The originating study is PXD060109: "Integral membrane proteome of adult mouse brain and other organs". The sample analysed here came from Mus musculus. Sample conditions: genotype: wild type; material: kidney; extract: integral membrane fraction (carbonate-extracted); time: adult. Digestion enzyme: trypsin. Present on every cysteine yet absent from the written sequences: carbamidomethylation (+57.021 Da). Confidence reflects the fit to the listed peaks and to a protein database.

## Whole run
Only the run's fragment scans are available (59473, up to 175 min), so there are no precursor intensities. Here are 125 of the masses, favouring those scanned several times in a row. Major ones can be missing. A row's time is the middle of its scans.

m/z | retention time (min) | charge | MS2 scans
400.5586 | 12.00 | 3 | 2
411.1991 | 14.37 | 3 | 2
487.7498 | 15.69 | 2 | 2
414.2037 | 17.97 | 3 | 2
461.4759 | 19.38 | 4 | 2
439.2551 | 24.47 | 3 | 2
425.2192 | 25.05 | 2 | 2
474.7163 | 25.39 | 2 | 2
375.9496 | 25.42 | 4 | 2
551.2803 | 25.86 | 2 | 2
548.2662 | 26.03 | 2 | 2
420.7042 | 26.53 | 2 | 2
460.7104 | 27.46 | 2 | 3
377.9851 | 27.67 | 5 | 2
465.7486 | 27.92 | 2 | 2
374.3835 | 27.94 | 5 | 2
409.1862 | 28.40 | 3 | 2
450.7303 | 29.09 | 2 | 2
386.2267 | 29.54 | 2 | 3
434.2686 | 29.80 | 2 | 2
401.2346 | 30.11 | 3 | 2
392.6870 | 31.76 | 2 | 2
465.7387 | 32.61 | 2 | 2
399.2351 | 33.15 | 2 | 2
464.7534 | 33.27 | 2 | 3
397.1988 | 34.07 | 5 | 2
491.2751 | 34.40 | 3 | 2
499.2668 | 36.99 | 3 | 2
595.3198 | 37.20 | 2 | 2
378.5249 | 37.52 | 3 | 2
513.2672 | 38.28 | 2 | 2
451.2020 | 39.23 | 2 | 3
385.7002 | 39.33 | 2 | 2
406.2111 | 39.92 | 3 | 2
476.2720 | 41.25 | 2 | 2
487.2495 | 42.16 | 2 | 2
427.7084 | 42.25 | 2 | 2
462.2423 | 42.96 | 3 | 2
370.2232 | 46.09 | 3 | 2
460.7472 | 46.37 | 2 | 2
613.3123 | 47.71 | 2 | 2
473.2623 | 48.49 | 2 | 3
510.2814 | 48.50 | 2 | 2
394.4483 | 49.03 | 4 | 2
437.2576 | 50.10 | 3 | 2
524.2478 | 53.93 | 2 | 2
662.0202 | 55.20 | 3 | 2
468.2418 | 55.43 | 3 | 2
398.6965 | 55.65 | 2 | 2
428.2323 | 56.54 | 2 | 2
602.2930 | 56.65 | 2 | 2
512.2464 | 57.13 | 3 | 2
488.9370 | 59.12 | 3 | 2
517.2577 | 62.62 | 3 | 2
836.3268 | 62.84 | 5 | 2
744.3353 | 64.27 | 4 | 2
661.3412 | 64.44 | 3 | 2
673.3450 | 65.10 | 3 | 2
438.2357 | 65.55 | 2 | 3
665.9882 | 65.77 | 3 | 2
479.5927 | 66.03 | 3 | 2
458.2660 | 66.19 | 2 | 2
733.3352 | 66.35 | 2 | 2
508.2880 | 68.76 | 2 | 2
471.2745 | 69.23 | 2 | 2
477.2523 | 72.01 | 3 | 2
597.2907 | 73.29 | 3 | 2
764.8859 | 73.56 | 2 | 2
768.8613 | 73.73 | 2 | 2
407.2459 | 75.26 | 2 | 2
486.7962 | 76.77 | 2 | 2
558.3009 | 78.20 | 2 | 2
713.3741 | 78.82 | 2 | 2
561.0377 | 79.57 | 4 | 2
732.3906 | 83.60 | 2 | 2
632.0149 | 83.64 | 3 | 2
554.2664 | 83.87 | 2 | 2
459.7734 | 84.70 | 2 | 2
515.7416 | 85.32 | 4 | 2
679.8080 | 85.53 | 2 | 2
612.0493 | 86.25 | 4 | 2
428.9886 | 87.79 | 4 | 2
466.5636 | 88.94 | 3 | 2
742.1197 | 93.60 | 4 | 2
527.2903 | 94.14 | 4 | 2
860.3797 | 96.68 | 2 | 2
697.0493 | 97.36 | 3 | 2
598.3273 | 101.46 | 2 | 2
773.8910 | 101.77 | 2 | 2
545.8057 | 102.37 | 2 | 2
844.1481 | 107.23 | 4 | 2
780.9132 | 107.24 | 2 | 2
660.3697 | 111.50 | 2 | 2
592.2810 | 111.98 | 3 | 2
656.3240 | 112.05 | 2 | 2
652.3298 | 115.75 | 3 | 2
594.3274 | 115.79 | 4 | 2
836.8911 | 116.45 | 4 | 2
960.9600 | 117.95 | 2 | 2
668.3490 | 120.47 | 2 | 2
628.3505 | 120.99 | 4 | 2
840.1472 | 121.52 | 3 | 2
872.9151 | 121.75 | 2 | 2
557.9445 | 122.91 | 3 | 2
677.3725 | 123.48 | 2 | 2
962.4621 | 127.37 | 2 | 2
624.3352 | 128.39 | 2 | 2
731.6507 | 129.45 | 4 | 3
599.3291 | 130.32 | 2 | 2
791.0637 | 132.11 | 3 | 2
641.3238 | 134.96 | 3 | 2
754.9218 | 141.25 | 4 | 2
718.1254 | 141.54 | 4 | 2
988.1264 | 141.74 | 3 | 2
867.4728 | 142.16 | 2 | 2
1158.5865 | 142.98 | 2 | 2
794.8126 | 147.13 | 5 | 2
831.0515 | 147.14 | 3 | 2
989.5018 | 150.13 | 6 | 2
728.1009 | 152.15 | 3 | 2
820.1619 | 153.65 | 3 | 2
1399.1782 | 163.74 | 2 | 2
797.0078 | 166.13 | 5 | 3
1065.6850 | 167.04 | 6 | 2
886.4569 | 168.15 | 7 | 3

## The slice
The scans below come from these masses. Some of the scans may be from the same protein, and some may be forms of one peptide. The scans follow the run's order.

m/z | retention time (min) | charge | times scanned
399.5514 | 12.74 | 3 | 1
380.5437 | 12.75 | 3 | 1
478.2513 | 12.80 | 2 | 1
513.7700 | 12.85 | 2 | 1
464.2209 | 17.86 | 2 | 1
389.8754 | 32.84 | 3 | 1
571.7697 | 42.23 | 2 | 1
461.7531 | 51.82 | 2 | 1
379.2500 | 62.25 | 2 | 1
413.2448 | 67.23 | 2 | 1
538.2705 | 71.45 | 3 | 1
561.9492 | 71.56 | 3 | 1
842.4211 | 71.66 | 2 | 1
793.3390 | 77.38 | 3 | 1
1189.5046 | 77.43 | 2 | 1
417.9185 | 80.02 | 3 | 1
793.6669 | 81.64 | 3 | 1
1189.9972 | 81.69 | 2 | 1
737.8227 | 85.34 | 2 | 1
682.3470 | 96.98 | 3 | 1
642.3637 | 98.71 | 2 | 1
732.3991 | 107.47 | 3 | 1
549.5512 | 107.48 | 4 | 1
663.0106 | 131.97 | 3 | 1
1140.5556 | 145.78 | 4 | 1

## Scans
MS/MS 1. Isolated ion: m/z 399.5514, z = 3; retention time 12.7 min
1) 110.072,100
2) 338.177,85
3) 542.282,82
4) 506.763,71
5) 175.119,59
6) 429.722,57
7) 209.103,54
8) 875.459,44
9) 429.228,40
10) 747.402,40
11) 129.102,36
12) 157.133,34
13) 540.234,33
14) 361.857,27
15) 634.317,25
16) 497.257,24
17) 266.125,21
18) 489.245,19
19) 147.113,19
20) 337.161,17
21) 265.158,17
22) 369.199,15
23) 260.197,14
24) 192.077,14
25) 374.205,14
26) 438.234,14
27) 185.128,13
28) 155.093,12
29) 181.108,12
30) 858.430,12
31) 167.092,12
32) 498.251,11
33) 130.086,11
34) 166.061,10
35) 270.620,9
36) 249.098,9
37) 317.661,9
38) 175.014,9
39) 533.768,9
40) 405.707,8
Fragment matches: none made
Matches: no reliable match

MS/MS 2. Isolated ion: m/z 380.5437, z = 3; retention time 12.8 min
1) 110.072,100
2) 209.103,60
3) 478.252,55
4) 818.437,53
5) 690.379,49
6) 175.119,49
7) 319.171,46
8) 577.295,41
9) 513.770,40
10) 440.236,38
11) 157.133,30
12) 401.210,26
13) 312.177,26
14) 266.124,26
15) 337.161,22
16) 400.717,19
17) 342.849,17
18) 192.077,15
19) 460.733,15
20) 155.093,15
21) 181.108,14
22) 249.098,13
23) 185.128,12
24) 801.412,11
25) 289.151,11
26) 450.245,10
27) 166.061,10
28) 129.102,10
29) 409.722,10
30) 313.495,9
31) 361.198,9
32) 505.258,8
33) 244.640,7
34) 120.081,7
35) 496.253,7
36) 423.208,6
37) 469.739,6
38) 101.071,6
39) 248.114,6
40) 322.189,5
Fragment matches: y1 = 175.12, y2 = 312.18, y3 = 440.24, y4 = 577.30, y4++ = 289.15, y5 = 690.38, y6 = 818.44, y6++ = 409.72, y7++ = 478.25, y7+++ = 319.17, y8++ = 513.77, y8+++ = 342.85, b2 = 185.13, b3 = 322.19, b4 = 450.25, y3-NH3 = 423.21, y6-NH3 = 801.41, y6-NH3++ = 401.21, y7-NH3++ = 469.74, y8-NH3++ = 505.26, a2 = 157.13, internal AH-CO = 181.11, internal AH = 209.10, internal HQ = 266.12, internal AHQ = 337.16, imm. Q = 101.07, imm. H = 110.07
Matches:
1. IAHQLHQHR	very strong
Protein: Sushi domain-containing protein 2 (Susd2, Q9DBX3)

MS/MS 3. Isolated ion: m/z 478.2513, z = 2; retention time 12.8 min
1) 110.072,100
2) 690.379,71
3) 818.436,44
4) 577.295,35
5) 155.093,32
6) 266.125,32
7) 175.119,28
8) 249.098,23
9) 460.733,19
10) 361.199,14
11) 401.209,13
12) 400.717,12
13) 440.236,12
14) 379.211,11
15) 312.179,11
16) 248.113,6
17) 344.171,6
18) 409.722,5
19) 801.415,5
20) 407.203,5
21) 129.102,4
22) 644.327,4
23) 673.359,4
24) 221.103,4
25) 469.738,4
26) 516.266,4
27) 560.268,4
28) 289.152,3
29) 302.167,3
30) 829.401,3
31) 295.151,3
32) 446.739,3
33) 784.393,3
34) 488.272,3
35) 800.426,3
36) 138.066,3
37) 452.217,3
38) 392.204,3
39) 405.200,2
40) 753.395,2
Relative to scan 2, this peptide measures about 184.12 Da lighter. The peaks in common include that scan's y1, y2, y3, y4, y4++, y5, y6 and y6++. Moved by the same mass: that scan's b4 to 266.13 (b2 here).
Fragment matches: y1 = 175.12, y2 = 312.18, y3 = 440.24, y4 = 577.30, y4++ = 289.15, y5 = 690.38, y6 = 818.44, y6++ = 409.72, b2 = 266.13, b3 = 379.21, b4 = 516.27, b5 = 644.33, y2-NH3 = 295.15, y4-NH3 = 560.27, y5-NH3 = 673.36, y6-NH3 = 801.42, y6-NH3++ = 401.21, b2-H2O = 248.11, b2-NH3 = 249.10, b3-H2O = 361.20, a4 = 488.27, prec-NH3++ = 469.74, imm. H = 110.07
Matches:
1. HQLHQHR	very strong
Protein: Sushi domain-containing protein 2 (Susd2, Q9DBX3)

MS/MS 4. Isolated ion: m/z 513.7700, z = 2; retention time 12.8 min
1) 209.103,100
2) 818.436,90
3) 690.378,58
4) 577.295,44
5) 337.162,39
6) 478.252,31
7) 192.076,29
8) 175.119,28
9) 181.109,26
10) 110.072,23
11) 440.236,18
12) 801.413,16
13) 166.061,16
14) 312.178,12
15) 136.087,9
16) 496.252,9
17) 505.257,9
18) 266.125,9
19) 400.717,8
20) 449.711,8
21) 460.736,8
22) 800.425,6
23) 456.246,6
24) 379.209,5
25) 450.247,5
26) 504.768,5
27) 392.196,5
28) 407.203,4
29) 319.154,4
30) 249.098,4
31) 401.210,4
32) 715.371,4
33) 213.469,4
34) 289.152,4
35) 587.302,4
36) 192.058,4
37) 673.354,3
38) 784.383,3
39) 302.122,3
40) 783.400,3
Compared with scan 3, this peptide measures about 71.04 Da heavier. Shared peaks include that scan's y1, y2, y3, y4, y4++, y5 and y6. Moved by the same mass: scan 3's b2 to 337.16 (b3 here), b3 to 450.25 (b4 here), b4 to 587.30 (b5 here).
Fragment matches: y1 = 175.12, y2 = 312.18, y3 = 440.24, y4 = 577.30, y4++ = 289.15, y5 = 690.38, y6 = 818.44, y7++ = 478.25, b2 = 209.10, b3 = 337.16, b4 = 450.25, b5 = 587.30, y5-NH3 = 673.35, y6-NH3 = 801.41, y6-NH3++ = 401.21, b3-H2O = 319.15, a2 = 181.11, prec-H2O++ = 504.77, prec-NH3++ = 505.26, internal HQ = 266.13, internal HQL = 379.21, imm. H = 110.07
Matches:
1. AHQLHQHR	very strong
Protein: Sushi domain-containing protein 2 (Susd2, Q9DBX3)

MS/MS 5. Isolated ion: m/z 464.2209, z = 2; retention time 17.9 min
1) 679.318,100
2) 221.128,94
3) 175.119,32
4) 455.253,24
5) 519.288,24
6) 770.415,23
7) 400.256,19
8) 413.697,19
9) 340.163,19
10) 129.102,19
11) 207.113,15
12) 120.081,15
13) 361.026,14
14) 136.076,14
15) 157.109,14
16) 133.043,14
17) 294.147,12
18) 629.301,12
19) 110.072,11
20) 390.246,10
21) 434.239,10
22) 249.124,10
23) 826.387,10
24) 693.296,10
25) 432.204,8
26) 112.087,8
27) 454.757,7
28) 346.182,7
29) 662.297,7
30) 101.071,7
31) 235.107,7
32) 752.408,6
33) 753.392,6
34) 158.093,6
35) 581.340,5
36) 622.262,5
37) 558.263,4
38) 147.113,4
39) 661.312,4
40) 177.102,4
Fragment matches: y1 = 175.12, y3 = 390.25, y4 = 519.29, y5 = 679.32, y5++ = 340.16, y6 = 826.39, y6++ = 413.70, b2 = 249.12, y1-H2O = 157.11, y1-NH3 = 158.09, y5-H2O = 661.31, y5-NH3 = 662.30, a2 = 221.13, imm. R-NH3 = 112.09, imm. F = 120.08, imm. C(cam) = 133.04
Matches:
1. TFCESKR	very strong
Protein: Syntaxin-binding protein 2 (Stxbp2, Q64324)
Likely co-fragmented peptide: RPVVEGNR/2 at m/z 463.76, with y3 = 346.18, b5 = 581.34, b7 = 752.41, y7 = 770.42

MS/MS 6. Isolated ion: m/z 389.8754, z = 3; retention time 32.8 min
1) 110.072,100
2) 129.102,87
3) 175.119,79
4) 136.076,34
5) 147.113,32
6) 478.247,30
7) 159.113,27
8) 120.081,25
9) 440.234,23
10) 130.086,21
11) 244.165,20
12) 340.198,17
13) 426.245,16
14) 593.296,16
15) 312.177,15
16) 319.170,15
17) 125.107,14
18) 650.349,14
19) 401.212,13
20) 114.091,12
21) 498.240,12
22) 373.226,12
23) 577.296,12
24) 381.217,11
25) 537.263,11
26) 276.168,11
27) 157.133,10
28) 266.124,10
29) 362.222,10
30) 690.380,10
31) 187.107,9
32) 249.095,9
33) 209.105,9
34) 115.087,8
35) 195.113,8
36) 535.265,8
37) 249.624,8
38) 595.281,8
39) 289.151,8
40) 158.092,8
Against scan 2, the neutral mass is about 28.00 Da heavier. Recurring here: that scan's y1, y2, y3, y4, y4++, y5 and y7+++. Moved by the same mass: scan 2's b4 to 478.25.
Fragment matches: y1 = 175.12, y2 = 312.18, y3 = 440.23, y4 = 577.30, y4++ = 289.15, y5 = 690.38, y7+++ = 319.17, b4 = 478.25, y1-NH3 = 158.09, y6-NH3++ = 401.21, b2-H2O = 195.11, a1 = 114.09, imm. H = 110.07
Matches:
1. [Formyl]-IAHQLHQHR	strong
Protein: Sushi domain-containing protein 2 (Susd2, Q9DBX3)

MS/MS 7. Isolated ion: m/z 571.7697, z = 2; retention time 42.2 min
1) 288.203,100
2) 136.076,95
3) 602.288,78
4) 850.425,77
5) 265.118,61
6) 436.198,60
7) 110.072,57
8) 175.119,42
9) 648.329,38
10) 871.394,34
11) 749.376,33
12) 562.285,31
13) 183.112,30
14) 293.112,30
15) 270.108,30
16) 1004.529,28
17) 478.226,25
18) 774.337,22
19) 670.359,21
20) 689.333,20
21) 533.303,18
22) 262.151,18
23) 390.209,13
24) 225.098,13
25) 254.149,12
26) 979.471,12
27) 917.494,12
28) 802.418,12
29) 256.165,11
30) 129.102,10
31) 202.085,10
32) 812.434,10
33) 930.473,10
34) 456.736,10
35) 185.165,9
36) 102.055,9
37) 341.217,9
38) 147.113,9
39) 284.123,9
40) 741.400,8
Fragment matches: y1 = 175.12, y2 = 262.15, y4 = 478.23, y6 = 648.33, y7 = 749.38, y8 = 850.43, y9 = 979.47, b2 = 293.11, a2 = 265.12, imm. E = 102.06, imm. Y = 136.08
Matches:
1. YETTGLSESR	very strong
Protein: Syntaxin-binding protein 2 (Stxbp2, Q64324)

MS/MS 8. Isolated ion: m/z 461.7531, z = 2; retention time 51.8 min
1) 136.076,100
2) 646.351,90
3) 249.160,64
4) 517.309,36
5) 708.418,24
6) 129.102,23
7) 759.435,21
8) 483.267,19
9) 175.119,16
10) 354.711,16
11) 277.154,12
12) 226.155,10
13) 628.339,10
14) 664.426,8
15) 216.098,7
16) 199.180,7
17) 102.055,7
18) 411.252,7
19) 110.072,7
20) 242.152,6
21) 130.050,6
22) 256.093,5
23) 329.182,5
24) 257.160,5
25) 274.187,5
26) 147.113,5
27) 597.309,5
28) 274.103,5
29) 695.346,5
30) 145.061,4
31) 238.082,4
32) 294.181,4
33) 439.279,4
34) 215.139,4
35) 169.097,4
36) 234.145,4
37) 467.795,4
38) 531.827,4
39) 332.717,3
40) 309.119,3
Fragment matches: y1 = 175.12, y2 = 274.19, y5 = 517.31, y6 = 646.35, y7 = 759.44, b2 = 277.15, y2-NH3 = 257.16, y6-H2O = 628.34, a2 = 249.16, internal GS = 145.06, internal EGS-H2O = 256.09, internal EGS = 274.10, imm. E = 102.06, imm. Y = 136.08
Matches:
1. YLEGSVVR	very strong
Protein: Sushi domain-containing protein 2 (Susd2, Q9DBX3)

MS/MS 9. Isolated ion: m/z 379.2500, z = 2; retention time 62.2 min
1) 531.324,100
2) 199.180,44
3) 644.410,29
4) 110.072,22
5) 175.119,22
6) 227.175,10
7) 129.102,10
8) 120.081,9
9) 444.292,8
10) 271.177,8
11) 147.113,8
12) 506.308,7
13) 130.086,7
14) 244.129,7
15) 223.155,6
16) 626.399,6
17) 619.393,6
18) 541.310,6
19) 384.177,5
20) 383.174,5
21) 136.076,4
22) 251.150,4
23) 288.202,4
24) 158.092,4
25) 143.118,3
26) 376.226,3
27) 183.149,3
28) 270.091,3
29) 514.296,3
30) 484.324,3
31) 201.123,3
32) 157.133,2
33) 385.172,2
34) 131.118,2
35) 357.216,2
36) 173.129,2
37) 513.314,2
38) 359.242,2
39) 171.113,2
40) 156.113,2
Fragment matches: y1 = 175.12, y2 = 288.20, y4 = 444.29, y5 = 531.32, y6 = 644.41, b2 = 227.18, y1-NH3 = 158.09, y2-NH3 = 271.18, y5-H2O = 513.31, y5-NH3 = 514.30, y6-H2O = 626.40, a2 = 199.18, internal LS-CO = 173.13, internal LS = 201.12, internal SGV = 244.13
Matches:
1. ILSGVIR	strong
Protein: Syntaxin-binding protein 2 (Stxbp2, Q64324)

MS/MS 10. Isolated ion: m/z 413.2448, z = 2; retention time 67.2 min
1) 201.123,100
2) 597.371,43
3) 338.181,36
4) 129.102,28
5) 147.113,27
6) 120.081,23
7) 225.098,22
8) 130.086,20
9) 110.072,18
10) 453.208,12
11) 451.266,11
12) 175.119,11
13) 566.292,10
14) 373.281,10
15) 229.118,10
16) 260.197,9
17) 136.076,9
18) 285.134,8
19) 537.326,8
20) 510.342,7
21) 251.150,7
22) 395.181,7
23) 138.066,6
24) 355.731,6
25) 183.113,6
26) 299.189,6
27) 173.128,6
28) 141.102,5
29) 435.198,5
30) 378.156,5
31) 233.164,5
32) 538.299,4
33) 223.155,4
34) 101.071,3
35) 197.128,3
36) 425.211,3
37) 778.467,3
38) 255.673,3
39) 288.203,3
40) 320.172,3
Fragment matches: y1 = 147.11, y2 = 260.20, y3 = 373.28, y4 = 510.34, y4++ = 255.67, y5 = 597.37, y5++ = 299.19, y6++ = 355.73, b2 = 229.12, b4 = 453.21, b5 = 566.29, y1-H2O = 129.10, y1-NH3 = 130.09, b4-H2O = 435.20, a2 = 201.12, a4 = 425.21, a5 = 538.30, internal HI-CO = 223.16, internal SH = 225.10, internal HI = 251.15, internal LSH-H2O = 320.17, internal LSH = 338.18, internal LSHI = 451.27, imm. H = 110.07
Matches:
1. DLSHILK	very strong
Protein: Syntaxin-binding protein 2 (Stxbp2, Q64324)

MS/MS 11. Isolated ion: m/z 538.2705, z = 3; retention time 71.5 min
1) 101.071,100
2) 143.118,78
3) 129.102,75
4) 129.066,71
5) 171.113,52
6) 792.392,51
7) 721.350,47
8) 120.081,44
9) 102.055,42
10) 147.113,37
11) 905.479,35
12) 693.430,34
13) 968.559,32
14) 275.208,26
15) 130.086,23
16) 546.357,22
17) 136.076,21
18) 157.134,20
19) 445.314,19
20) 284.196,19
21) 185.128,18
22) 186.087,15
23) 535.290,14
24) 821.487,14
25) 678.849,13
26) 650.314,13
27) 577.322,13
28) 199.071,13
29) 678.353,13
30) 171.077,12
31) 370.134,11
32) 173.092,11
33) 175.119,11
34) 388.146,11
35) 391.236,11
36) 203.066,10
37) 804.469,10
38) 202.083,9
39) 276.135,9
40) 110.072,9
Fragment matches: y1 = 147.11, y2 = 275.21, y4 = 445.31, y5 = 546.36, y6 = 693.43, y7 = 821.49, y8 = 968.56, y10++ = 577.32, y12++ = 678.35, b2 = 129.07, y1-H2O = 129.10, y1-NH3 = 130.09, y7-NH3 = 804.47, a2 = 101.07, internal GI-CO = 143.12, internal GI = 171.11, internal GQ = 186.09, internal SD = 203.07, internal QF = 276.14, internal SDGQ = 388.15, imm. E = 102.06, imm. F = 120.08, y12++ iso1 = 678.85
Matches:
1. GAESDGQFQFTGIKK	very strong
Protein: ATP synthase F(0) complex subunit k, mitochondrial (Atp5mk, Q78IK2)

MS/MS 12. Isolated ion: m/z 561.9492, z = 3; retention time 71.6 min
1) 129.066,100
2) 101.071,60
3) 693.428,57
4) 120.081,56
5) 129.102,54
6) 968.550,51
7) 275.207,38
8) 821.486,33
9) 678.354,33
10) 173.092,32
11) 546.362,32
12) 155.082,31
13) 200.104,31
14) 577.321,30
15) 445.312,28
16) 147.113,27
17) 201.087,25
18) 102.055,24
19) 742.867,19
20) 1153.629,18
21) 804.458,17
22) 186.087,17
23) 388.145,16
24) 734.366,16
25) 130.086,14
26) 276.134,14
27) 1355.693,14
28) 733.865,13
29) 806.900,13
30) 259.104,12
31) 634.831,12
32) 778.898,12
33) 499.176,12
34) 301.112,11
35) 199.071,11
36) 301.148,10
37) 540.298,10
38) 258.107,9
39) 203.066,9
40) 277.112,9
Against scan 11, this peptide measures about 71.04 Da heavier. The peaks in common include scan 11's y2, y4, y5, y6, y7, y8, y10++ and y12++. Shifted by that mass: scan 11's b2 to 200.10 (b3 here).
Fragment matches: y1 = 147.11, y2 = 275.21, y4 = 445.31, y5 = 546.36, y6 = 693.43, y7 = 821.49, y8 = 968.55, y10 = 1153.63, y10++ = 577.32, y11++ = 634.83, y12 = 1355.69, y12++ = 678.35, y13++ = 742.87, y15++ = 806.90, b2 = 129.07, b3 = 200.10, y1-H2O = 129.10, y1-NH3 = 130.09, y7-NH3 = 804.46, y9-NH3++ = 540.30, y13-H2O++ = 733.87, y13-NH3++ = 734.37, a2 = 101.07, internal AE-CO = 173.09, internal GQ = 186.09, internal AE = 201.09, internal SD = 203.07, internal GAE = 258.11, internal QF = 276.13, internal DGQ = 301.11, internal SDGQ = 388.15, imm. E = 102.06, imm. F = 120.08
Matches:
1. AGAESDGQFQFTGIKK	very strong
Protein: ATP synthase F(0) complex subunit k, mitochondrial (Atp5mk, Q78IK2)

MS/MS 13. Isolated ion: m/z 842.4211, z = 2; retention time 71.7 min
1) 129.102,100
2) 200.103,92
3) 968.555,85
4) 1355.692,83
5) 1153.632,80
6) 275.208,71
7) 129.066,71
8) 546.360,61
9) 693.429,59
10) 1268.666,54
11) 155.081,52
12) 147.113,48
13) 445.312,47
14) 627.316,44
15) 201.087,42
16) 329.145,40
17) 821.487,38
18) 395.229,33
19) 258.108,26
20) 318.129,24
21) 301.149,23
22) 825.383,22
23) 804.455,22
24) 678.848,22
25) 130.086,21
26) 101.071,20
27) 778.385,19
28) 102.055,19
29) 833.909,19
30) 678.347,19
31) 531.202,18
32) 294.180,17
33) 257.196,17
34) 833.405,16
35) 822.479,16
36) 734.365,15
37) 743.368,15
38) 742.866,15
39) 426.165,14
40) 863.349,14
Same neutral mass as scan 12, in a different charge state and at about the same time. The peaks in common include that scan's y5, y6, y7, y8, y10, y12, y12++ and y13++.
Fragment matches: y1 = 147.11, y2 = 275.21, y4 = 445.31, y5 = 546.36, y6 = 693.43, y7 = 821.49, y8 = 968.56, y10 = 1153.63, y11 = 1268.67, y12 = 1355.69, y12++ = 678.35, y13++ = 742.87, y14++ = 778.39, b2 = 129.07, b3 = 200.10, b4 = 329.15, b6 = 531.20, b9 = 863.35, y1-H2O = 129.10, y1-NH3 = 130.09, y2-H2O = 257.20, y7-NH3 = 804.46, y13-NH3++ = 734.37, a2 = 101.07, a4 = 301.15, prec-H2O++ = 833.41, prec-NH3++ = 833.91, internal AE = 201.09, internal GAE = 258.11, imm. E = 102.06, y12++ iso1 = 678.85, y13++ iso1 = 743.37
Matches:
1. AGAESDGQFQFTGIKK	very strong
Protein: ATP synthase F(0) complex subunit k, mitochondrial (Atp5mk, Q78IK2)

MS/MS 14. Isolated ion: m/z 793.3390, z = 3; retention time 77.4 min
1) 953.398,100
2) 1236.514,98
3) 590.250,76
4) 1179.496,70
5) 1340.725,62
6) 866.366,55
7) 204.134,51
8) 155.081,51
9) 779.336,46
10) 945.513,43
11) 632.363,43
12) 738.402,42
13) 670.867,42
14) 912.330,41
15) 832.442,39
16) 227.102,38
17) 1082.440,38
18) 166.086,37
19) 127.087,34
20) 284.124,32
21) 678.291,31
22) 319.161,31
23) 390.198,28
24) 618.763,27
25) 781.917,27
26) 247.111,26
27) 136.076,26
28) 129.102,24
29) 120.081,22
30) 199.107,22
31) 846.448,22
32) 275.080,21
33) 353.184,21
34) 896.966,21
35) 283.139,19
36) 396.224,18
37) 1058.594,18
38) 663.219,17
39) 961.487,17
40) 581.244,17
Fragment matches: y2 = 204.13, y3 = 319.16, y4 = 390.20, y6 = 678.29, y7 = 779.34, y8 = 866.37, y9 = 953.40, y10 = 1082.44, y11 = 1179.50, y11++ = 590.25, y12 = 1236.51, y12++ = 618.76, y1-H2O = 129.10, y11-H2O++ = 581.24, b6-NH3 = 663.22, b8-H2O = 912.33, internal GP-CO = 127.09, internal GP = 155.08, internal PE-CO = 199.11, internal PE = 227.10, internal CN = 275.08, internal GPE = 284.12, imm. F = 120.08, imm. Y = 136.08
Matches:
1. FSCNNGYSLVGPESSTCQADGK	strong
Protein: Sushi domain-containing protein 2 (Susd2, Q9DBX3)

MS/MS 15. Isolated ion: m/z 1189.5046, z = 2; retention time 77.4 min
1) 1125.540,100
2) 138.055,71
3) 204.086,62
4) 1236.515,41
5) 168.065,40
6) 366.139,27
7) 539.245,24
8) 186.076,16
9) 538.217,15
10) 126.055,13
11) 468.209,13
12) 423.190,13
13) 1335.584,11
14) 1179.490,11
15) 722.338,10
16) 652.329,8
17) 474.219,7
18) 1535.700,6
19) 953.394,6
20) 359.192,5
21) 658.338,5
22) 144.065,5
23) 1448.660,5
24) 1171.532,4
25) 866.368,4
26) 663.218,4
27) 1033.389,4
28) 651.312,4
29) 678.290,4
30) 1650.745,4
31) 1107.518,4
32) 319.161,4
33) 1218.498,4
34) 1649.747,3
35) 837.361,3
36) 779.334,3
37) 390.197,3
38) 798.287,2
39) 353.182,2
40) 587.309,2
The same neutral mass as scan 14, at another charge and at about the same time. Recurring here: scan 14's y3, y4, y6, y7, y8, y9, y11 and y12.
Fragment matches: y3 = 319.16, y4 = 390.20, y6 = 678.29, y7 = 779.33, y8 = 866.37, y9 = 953.39, y11 = 1179.49, y12 = 1236.52, y13 = 1335.58, y14 = 1448.66, y15 = 1535.70, y12-H2O = 1218.50, b6-NH3 = 663.22
Matches:
1. FSCNNGYSLVGPESSTCQADGK	very strong
Protein: Sushi domain-containing protein 2 (Susd2, Q9DBX3)

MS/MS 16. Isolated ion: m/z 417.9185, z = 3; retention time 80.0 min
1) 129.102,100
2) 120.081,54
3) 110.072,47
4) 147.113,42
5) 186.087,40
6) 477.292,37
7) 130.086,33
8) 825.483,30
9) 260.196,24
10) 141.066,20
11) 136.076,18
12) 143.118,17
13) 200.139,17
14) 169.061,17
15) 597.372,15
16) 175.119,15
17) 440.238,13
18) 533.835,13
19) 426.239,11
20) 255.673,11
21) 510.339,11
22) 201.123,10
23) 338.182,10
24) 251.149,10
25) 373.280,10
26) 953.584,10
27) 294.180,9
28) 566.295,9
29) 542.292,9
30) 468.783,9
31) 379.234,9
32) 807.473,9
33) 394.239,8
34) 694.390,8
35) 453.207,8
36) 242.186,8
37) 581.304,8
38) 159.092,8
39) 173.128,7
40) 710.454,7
Against scan 10, this peptide measures about 426.26 Da heavier. Shared peaks include that scan's y1, y2, y3, y4, y4++ and y5.
Fragment matches: y1 = 147.11, y2 = 260.20, y3 = 373.28, y4 = 510.34, y4++ = 255.67, y5 = 597.37, y6 = 710.45, y7 = 825.48, y8 = 953.58, y8++ = 477.29, y9++ = 533.84, y10+++ = 394.24, b2 = 186.09, b5 = 542.29, b8++ = 440.24, y1-H2O = 129.10, y1-NH3 = 130.09, y2-H2O = 242.19, y7-H2O = 807.47, y8-NH3++ = 468.78, b2-NH3 = 169.06, internal LS-CO = 173.13, internal LS = 201.12, internal HI = 251.15, internal LSH = 338.18, internal DLSH = 453.21, imm. H = 110.07
Matches:
1. ANIKDLSHILK	very strong
Protein: Syntaxin-binding protein 2 (Stxbp2, Q64324)

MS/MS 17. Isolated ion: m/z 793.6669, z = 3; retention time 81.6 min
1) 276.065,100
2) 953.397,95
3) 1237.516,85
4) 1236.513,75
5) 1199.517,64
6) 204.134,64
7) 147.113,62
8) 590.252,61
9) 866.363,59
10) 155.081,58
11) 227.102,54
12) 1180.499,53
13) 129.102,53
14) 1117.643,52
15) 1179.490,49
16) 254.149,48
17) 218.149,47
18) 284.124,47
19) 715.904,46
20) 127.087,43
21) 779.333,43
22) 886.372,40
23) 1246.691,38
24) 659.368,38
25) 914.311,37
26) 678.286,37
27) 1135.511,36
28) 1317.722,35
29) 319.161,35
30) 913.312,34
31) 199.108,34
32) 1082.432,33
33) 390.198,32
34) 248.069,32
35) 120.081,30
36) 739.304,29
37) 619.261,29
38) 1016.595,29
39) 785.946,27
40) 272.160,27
Against scan 14, the neutral mass is about 0.98 Da heavier. Shared peaks include that scan's y6, y7, y8, y9, y10, y11, y11++ and y12.
Fragment matches: y1 = 147.11, y2 = 204.13, y3 = 319.16, y4 = 390.20, y6 = 678.29, y7 = 779.33, y8 = 866.36, y9 = 953.40, y10 = 1082.43, y11 = 1179.49, y11++ = 590.25, y12 = 1236.51, y1-H2O = 129.10, b8-H2O = 913.31, internal VGP = 254.15, internal GPE = 284.12, imm. F = 120.08, b8-H2O iso1 = 914.31, y11 iso1 = 1180.50, y12 iso1 = 1237.52
Matches:
1. FSCNN[Deamidated]GYSLVGPESSTCQADGK	moderate
2. FSCN[Deamidated]NGYSLVGPESSTCQADGK	very weak
The fragments leave the site open.
Protein: Sushi domain-containing protein 2 (Susd2, Q9DBX3)

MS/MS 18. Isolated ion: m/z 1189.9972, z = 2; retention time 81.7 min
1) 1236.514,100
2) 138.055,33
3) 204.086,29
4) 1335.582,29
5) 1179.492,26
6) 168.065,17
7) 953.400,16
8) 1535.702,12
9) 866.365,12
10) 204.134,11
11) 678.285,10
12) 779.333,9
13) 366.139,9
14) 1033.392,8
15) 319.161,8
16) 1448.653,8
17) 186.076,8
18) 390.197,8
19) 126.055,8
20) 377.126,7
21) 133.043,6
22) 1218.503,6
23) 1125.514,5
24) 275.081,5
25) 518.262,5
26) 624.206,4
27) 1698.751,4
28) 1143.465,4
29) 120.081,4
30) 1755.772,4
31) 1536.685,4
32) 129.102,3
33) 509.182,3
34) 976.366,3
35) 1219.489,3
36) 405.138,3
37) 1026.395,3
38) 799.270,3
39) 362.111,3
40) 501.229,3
Against scan 14, the neutral mass is about 0.98 Da heavier. The peaks in common include scan 14's y3, y4, y6, y7, y8, y9, y11 and y12.
Fragment matches: y2 = 204.13, y3 = 319.16, y4 = 390.20, y5 = 518.26, y6 = 678.29, y7 = 779.33, y8 = 866.37, y9 = 953.40, y11 = 1179.49, y12 = 1236.51, y13 = 1335.58, y14 = 1448.65, y15 = 1535.70, y16 = 1698.75, y17 = 1755.77, b4 = 509.18, b5 = 624.21, b10 = 1143.47, y1-H2O = 129.10, y5-NH3 = 501.23, y12-H2O = 1218.50, y12-NH3 = 1219.49, b3-H2O = 377.13, b9-H2O = 1026.40, internal CN = 275.08, internal SCN = 362.11, imm. F = 120.08, imm. C(cam) = 133.04
Matches:
1. FSCNN[Deamidated]GYSLVGPESSTCQADGK	very strong
Protein: Sushi domain-containing protein 2 (Susd2, Q9DBX3)

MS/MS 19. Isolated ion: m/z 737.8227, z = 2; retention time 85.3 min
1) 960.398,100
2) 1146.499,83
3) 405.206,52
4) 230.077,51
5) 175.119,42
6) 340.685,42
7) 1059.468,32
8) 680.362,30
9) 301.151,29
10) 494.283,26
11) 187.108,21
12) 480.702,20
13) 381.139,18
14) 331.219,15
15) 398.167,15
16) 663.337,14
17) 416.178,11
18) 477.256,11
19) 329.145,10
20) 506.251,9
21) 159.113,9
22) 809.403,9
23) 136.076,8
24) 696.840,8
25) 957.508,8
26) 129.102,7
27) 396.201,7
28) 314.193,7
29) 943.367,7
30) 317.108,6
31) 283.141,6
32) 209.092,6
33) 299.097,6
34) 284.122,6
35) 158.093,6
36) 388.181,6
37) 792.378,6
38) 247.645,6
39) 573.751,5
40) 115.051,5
Fragment matches: none made
Matches: no reliable match

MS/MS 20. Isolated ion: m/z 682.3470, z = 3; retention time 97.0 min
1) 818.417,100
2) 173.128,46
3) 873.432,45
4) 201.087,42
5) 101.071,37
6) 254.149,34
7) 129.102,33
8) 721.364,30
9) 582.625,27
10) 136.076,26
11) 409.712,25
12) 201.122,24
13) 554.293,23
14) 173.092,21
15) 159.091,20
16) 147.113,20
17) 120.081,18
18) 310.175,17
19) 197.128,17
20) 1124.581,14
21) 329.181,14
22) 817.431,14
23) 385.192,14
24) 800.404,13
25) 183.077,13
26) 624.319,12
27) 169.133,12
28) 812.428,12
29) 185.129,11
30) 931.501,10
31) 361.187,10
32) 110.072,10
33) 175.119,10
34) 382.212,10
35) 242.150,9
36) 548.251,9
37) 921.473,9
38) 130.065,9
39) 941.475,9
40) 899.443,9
Fragment matches: y1 = 147.11, y7 = 721.36, y7++ = 361.19, y8 = 818.42, y8++ = 409.71, y9 = 931.50, b2 = 201.12, b3 = 329.18, y1-H2O = 129.10, a2 = 173.13, imm. Q = 101.07, imm. H = 110.07, imm. W = 159.09
Matches:
1. SLQPVVSCGWLPPPAN[Deamidated]GHK	moderate
Protein: Sushi domain-containing protein 2 (Susd2, Q9DBX3), if the peptide is right

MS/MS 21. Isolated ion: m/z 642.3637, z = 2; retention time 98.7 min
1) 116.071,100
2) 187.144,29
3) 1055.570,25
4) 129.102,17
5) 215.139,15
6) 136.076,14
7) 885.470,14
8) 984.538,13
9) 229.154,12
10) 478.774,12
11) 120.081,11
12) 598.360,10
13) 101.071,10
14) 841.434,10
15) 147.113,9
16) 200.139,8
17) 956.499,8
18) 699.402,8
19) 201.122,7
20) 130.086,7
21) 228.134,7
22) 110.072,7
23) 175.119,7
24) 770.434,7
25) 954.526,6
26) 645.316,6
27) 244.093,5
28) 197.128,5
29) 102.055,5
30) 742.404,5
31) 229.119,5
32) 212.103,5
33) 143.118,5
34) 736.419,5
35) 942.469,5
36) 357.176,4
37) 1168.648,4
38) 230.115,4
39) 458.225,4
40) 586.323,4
Fragment matches: y1 = 116.07, y2 = 229.15, b2 = 215.14, b4 = 458.23, b5 = 586.32, b6 = 699.40, b8 = 885.47, b9 = 984.54, b10 = 1055.57, b11 = 1168.65, b2-H2O = 197.13, a2 = 187.14, internal LD-CO = 201.12, internal GVA = 228.13, internal LD = 229.12, internal DQ = 244.09, internal LDQ = 357.18, imm. Q = 101.07, imm. E = 102.06
Matches:
1. TLDQKLEGVALP	very strong
Protein: Syntaxin-binding protein 2 (Stxbp2, Q64324)

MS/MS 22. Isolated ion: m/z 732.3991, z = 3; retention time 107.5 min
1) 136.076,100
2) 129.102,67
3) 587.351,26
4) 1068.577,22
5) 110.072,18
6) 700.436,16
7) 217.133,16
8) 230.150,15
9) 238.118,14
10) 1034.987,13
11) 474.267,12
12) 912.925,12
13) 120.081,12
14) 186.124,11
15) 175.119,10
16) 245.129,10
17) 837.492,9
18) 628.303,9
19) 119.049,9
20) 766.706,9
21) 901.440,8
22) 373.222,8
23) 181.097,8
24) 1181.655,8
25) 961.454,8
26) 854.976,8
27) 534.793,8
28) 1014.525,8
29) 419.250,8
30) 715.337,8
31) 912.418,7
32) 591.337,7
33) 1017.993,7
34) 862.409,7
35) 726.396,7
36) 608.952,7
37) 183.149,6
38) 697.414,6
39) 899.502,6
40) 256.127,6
Fragment matches: y1 = 175.12, y3 = 373.22, y4 = 474.27, y5 = 587.35, y6 = 700.44, y7 = 837.49, y7++ = 419.25, y10 = 1068.58, y10++ = 534.79, y11 = 1181.66, y11++ = 591.34, y13++ = 697.41, y15++ = 854.98, b8 = 901.44, b9 = 1014.53, prec-H2O+++ = 726.40, imm. H = 110.07
Matches:
1. ATEGKWEVLIGSSHILTPTR	very strong
Protein: Syntaxin-binding protein 2 (Stxbp2, Q64324)

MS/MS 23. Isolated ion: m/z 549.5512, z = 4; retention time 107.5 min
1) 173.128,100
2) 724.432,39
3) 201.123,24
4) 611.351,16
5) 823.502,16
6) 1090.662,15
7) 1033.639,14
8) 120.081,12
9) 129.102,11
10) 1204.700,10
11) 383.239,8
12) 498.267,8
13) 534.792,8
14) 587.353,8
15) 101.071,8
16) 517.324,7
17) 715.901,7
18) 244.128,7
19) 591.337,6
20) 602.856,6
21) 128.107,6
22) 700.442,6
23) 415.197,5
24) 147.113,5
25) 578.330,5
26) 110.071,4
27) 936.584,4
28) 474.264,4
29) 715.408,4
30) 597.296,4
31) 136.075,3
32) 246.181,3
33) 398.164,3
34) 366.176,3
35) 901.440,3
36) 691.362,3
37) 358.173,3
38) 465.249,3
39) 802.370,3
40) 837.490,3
The same neutral mass as scan 22, in a different charge state and at about the same time. Recurring here: scan 22's b8, y4, y5, y6, y7, y10++ and y11++.
Fragment matches: y4 = 474.26, y5 = 587.35, y6 = 700.44, y7 = 837.49, y10++ = 534.79, y11++ = 591.34, b5++ = 244.13, b7 = 802.37, b8 = 901.44, imm. H = 110.07
Matches:
1. ATEGKWEVLIGSSHILTPTR	strong
Protein: Syntaxin-binding protein 2 (Stxbp2, Q64324)
Likely co-fragmented peptide: TVSGVNGPLVILDHVK/3 at m/z 549.99, with y1 = 147.11, b2 = 201.12, y2 = 246.18, y3 = 383.24, y4 = 498.27, y5 = 611.35, y6 = 724.43, y7 = 823.50, y8 = 936.58, y9 = 1033.64, y10 = 1090.66, y11 = 1204.70

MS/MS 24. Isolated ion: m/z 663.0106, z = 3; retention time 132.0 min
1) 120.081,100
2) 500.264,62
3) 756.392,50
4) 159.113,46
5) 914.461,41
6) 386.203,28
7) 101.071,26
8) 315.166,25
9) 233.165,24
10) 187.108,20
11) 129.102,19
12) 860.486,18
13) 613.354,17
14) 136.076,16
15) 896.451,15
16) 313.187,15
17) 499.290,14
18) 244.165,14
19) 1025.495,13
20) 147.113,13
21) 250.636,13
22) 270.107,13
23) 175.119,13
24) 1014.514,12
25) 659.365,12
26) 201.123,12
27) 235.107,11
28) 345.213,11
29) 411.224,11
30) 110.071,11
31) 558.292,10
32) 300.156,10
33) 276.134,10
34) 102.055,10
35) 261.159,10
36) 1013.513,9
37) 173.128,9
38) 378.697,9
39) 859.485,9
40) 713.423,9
Fragment matches: y1 = 147.11, y3 = 411.22, y4 = 558.29, y6 = 756.39, y6++ = 378.70, y8 = 914.46, b2 = 187.11, b3 = 315.17, b4 = 386.20, b5 = 499.29, y1-H2O = 129.10, y8-H2O = 896.45, y9-NH3 = 1025.50, a2 = 159.11, internal FQ = 276.13, internal IAD = 300.16, internal QAL = 313.19, imm. Q = 101.07, imm. F = 120.08, imm. Y = 136.08
Matches:
1. SVQALIADFQGTPTFTYK	very strong
Protein: Syntaxin-binding protein 2 (Stxbp2, Q64324)

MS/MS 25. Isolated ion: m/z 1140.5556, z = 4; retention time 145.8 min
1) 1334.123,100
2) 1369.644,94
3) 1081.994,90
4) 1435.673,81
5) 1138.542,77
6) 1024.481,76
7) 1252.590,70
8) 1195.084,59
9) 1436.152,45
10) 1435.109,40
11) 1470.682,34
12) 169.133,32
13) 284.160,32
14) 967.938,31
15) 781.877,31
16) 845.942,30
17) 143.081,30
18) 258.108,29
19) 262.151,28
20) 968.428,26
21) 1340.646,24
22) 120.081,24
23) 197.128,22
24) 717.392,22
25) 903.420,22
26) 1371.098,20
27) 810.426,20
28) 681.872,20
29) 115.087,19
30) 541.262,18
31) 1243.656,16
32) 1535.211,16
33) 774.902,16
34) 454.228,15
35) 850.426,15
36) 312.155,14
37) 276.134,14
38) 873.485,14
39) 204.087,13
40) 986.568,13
Fragment matches: y2 = 262.15, y8 = 850.43, y13++ = 781.88, y15++ = 903.42, y16++ = 967.94, y17++ = 1024.48, y18++ = 1081.99, y19++ = 1138.54, y20++ = 1195.08, y21++ = 1252.59, y22++ = 1334.12, y23++ = 1369.64, y25++ = 1470.68, b2 = 143.08, b3 = 258.11, b5 = 454.23, b6 = 541.26, b12 = 1243.66, b15++ = 810.43, b16++ = 845.94, a2 = 115.09, internal PV-CO = 169.13, internal PV = 197.13, internal FQ = 276.13, internal PVS = 284.16, internal DPV = 312.16, imm. F = 120.08
Matches:
1. AADPVSPLLHELTFQAMAYDLLDIEQDTYRYETTGLSESR	strong
Protein: Syntaxin-binding protein 2 (Stxbp2, Q64324)

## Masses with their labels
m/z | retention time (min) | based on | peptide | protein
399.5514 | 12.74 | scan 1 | no label | -
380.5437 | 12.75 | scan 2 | IAHQLHQHR | Susd2
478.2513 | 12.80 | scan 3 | HQLHQHR | Susd2
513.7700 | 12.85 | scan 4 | AHQLHQHR | Susd2
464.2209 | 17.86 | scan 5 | TFCESKR | Stxbp2
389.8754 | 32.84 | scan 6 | [Formyl]-IAHQLHQHR | Susd2
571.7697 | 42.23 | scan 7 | YETTGLSESR | Stxbp2
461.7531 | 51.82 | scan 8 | YLEGSVVR | Susd2
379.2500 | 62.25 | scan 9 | ILSGVIR | Stxbp2
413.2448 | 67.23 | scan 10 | DLSHILK | Stxbp2
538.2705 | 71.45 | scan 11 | GAESDGQFQFTGIKK | Atp5mk
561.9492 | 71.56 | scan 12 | AGAESDGQFQFTGIKK | Atp5mk
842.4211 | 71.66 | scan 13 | AGAESDGQFQFTGIKK | Atp5mk
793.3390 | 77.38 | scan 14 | FSCNNGYSLVGPESSTCQADGK | Susd2
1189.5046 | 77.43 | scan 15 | FSCNNGYSLVGPESSTCQADGK | Susd2
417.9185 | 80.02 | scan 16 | ANIKDLSHILK | Stxbp2
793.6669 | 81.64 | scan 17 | FSCNN[Deamidated]GYSLVGPESSTCQADGK (site uncertain) | Susd2
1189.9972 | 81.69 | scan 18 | FSCNN[Deamidated]GYSLVGPESSTCQADGK | Susd2
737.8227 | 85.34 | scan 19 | no label | -
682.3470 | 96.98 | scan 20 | SLQPVVSCGWLPPPAN[Deamidated]GHK (uncertain) | Susd2, if the peptide is right
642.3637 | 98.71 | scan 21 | TLDQKLEGVALP | Stxbp2
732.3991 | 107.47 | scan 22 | ATEGKWEVLIGSSHILTPTR | Stxbp2
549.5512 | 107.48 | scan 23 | ATEGKWEVLIGSSHILTPTR | Stxbp2
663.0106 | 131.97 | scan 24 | SVQALIADFQGTPTFTYK | Stxbp2
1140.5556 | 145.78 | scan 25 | AADPVSPLLHELTFQAMAYDLLDIEQDTYRYETTGLSESR | Stxbp2

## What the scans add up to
- Scans 2, 3, 4, 6, 8, 14, 15, 17 and 18: 5 peptides of Sushi domain-containing protein 2 (Susd2, Q9DBX3). These scans cover residues 704-712 and 738-767 of its 820 residues. Scan 20 may belong here too.
- Scans 5, 7, 9, 10, 16, 21, 22, 23, 24 and 25: 9 peptides of Syntaxin-binding protein 2 (Stxbp2, Q64324). These scans cover residues 14-20, 83-100, 236-275, 309-315, 321-331, 556-575 and 582-593 of its 593 residues.
- Scans 11, 12 and 13: 2 peptides of ATP synthase F(0) complex subunit k, mitochondrial (Atp5mk, Q78IK2). These scans cover residues 2-17 of its 58 residues.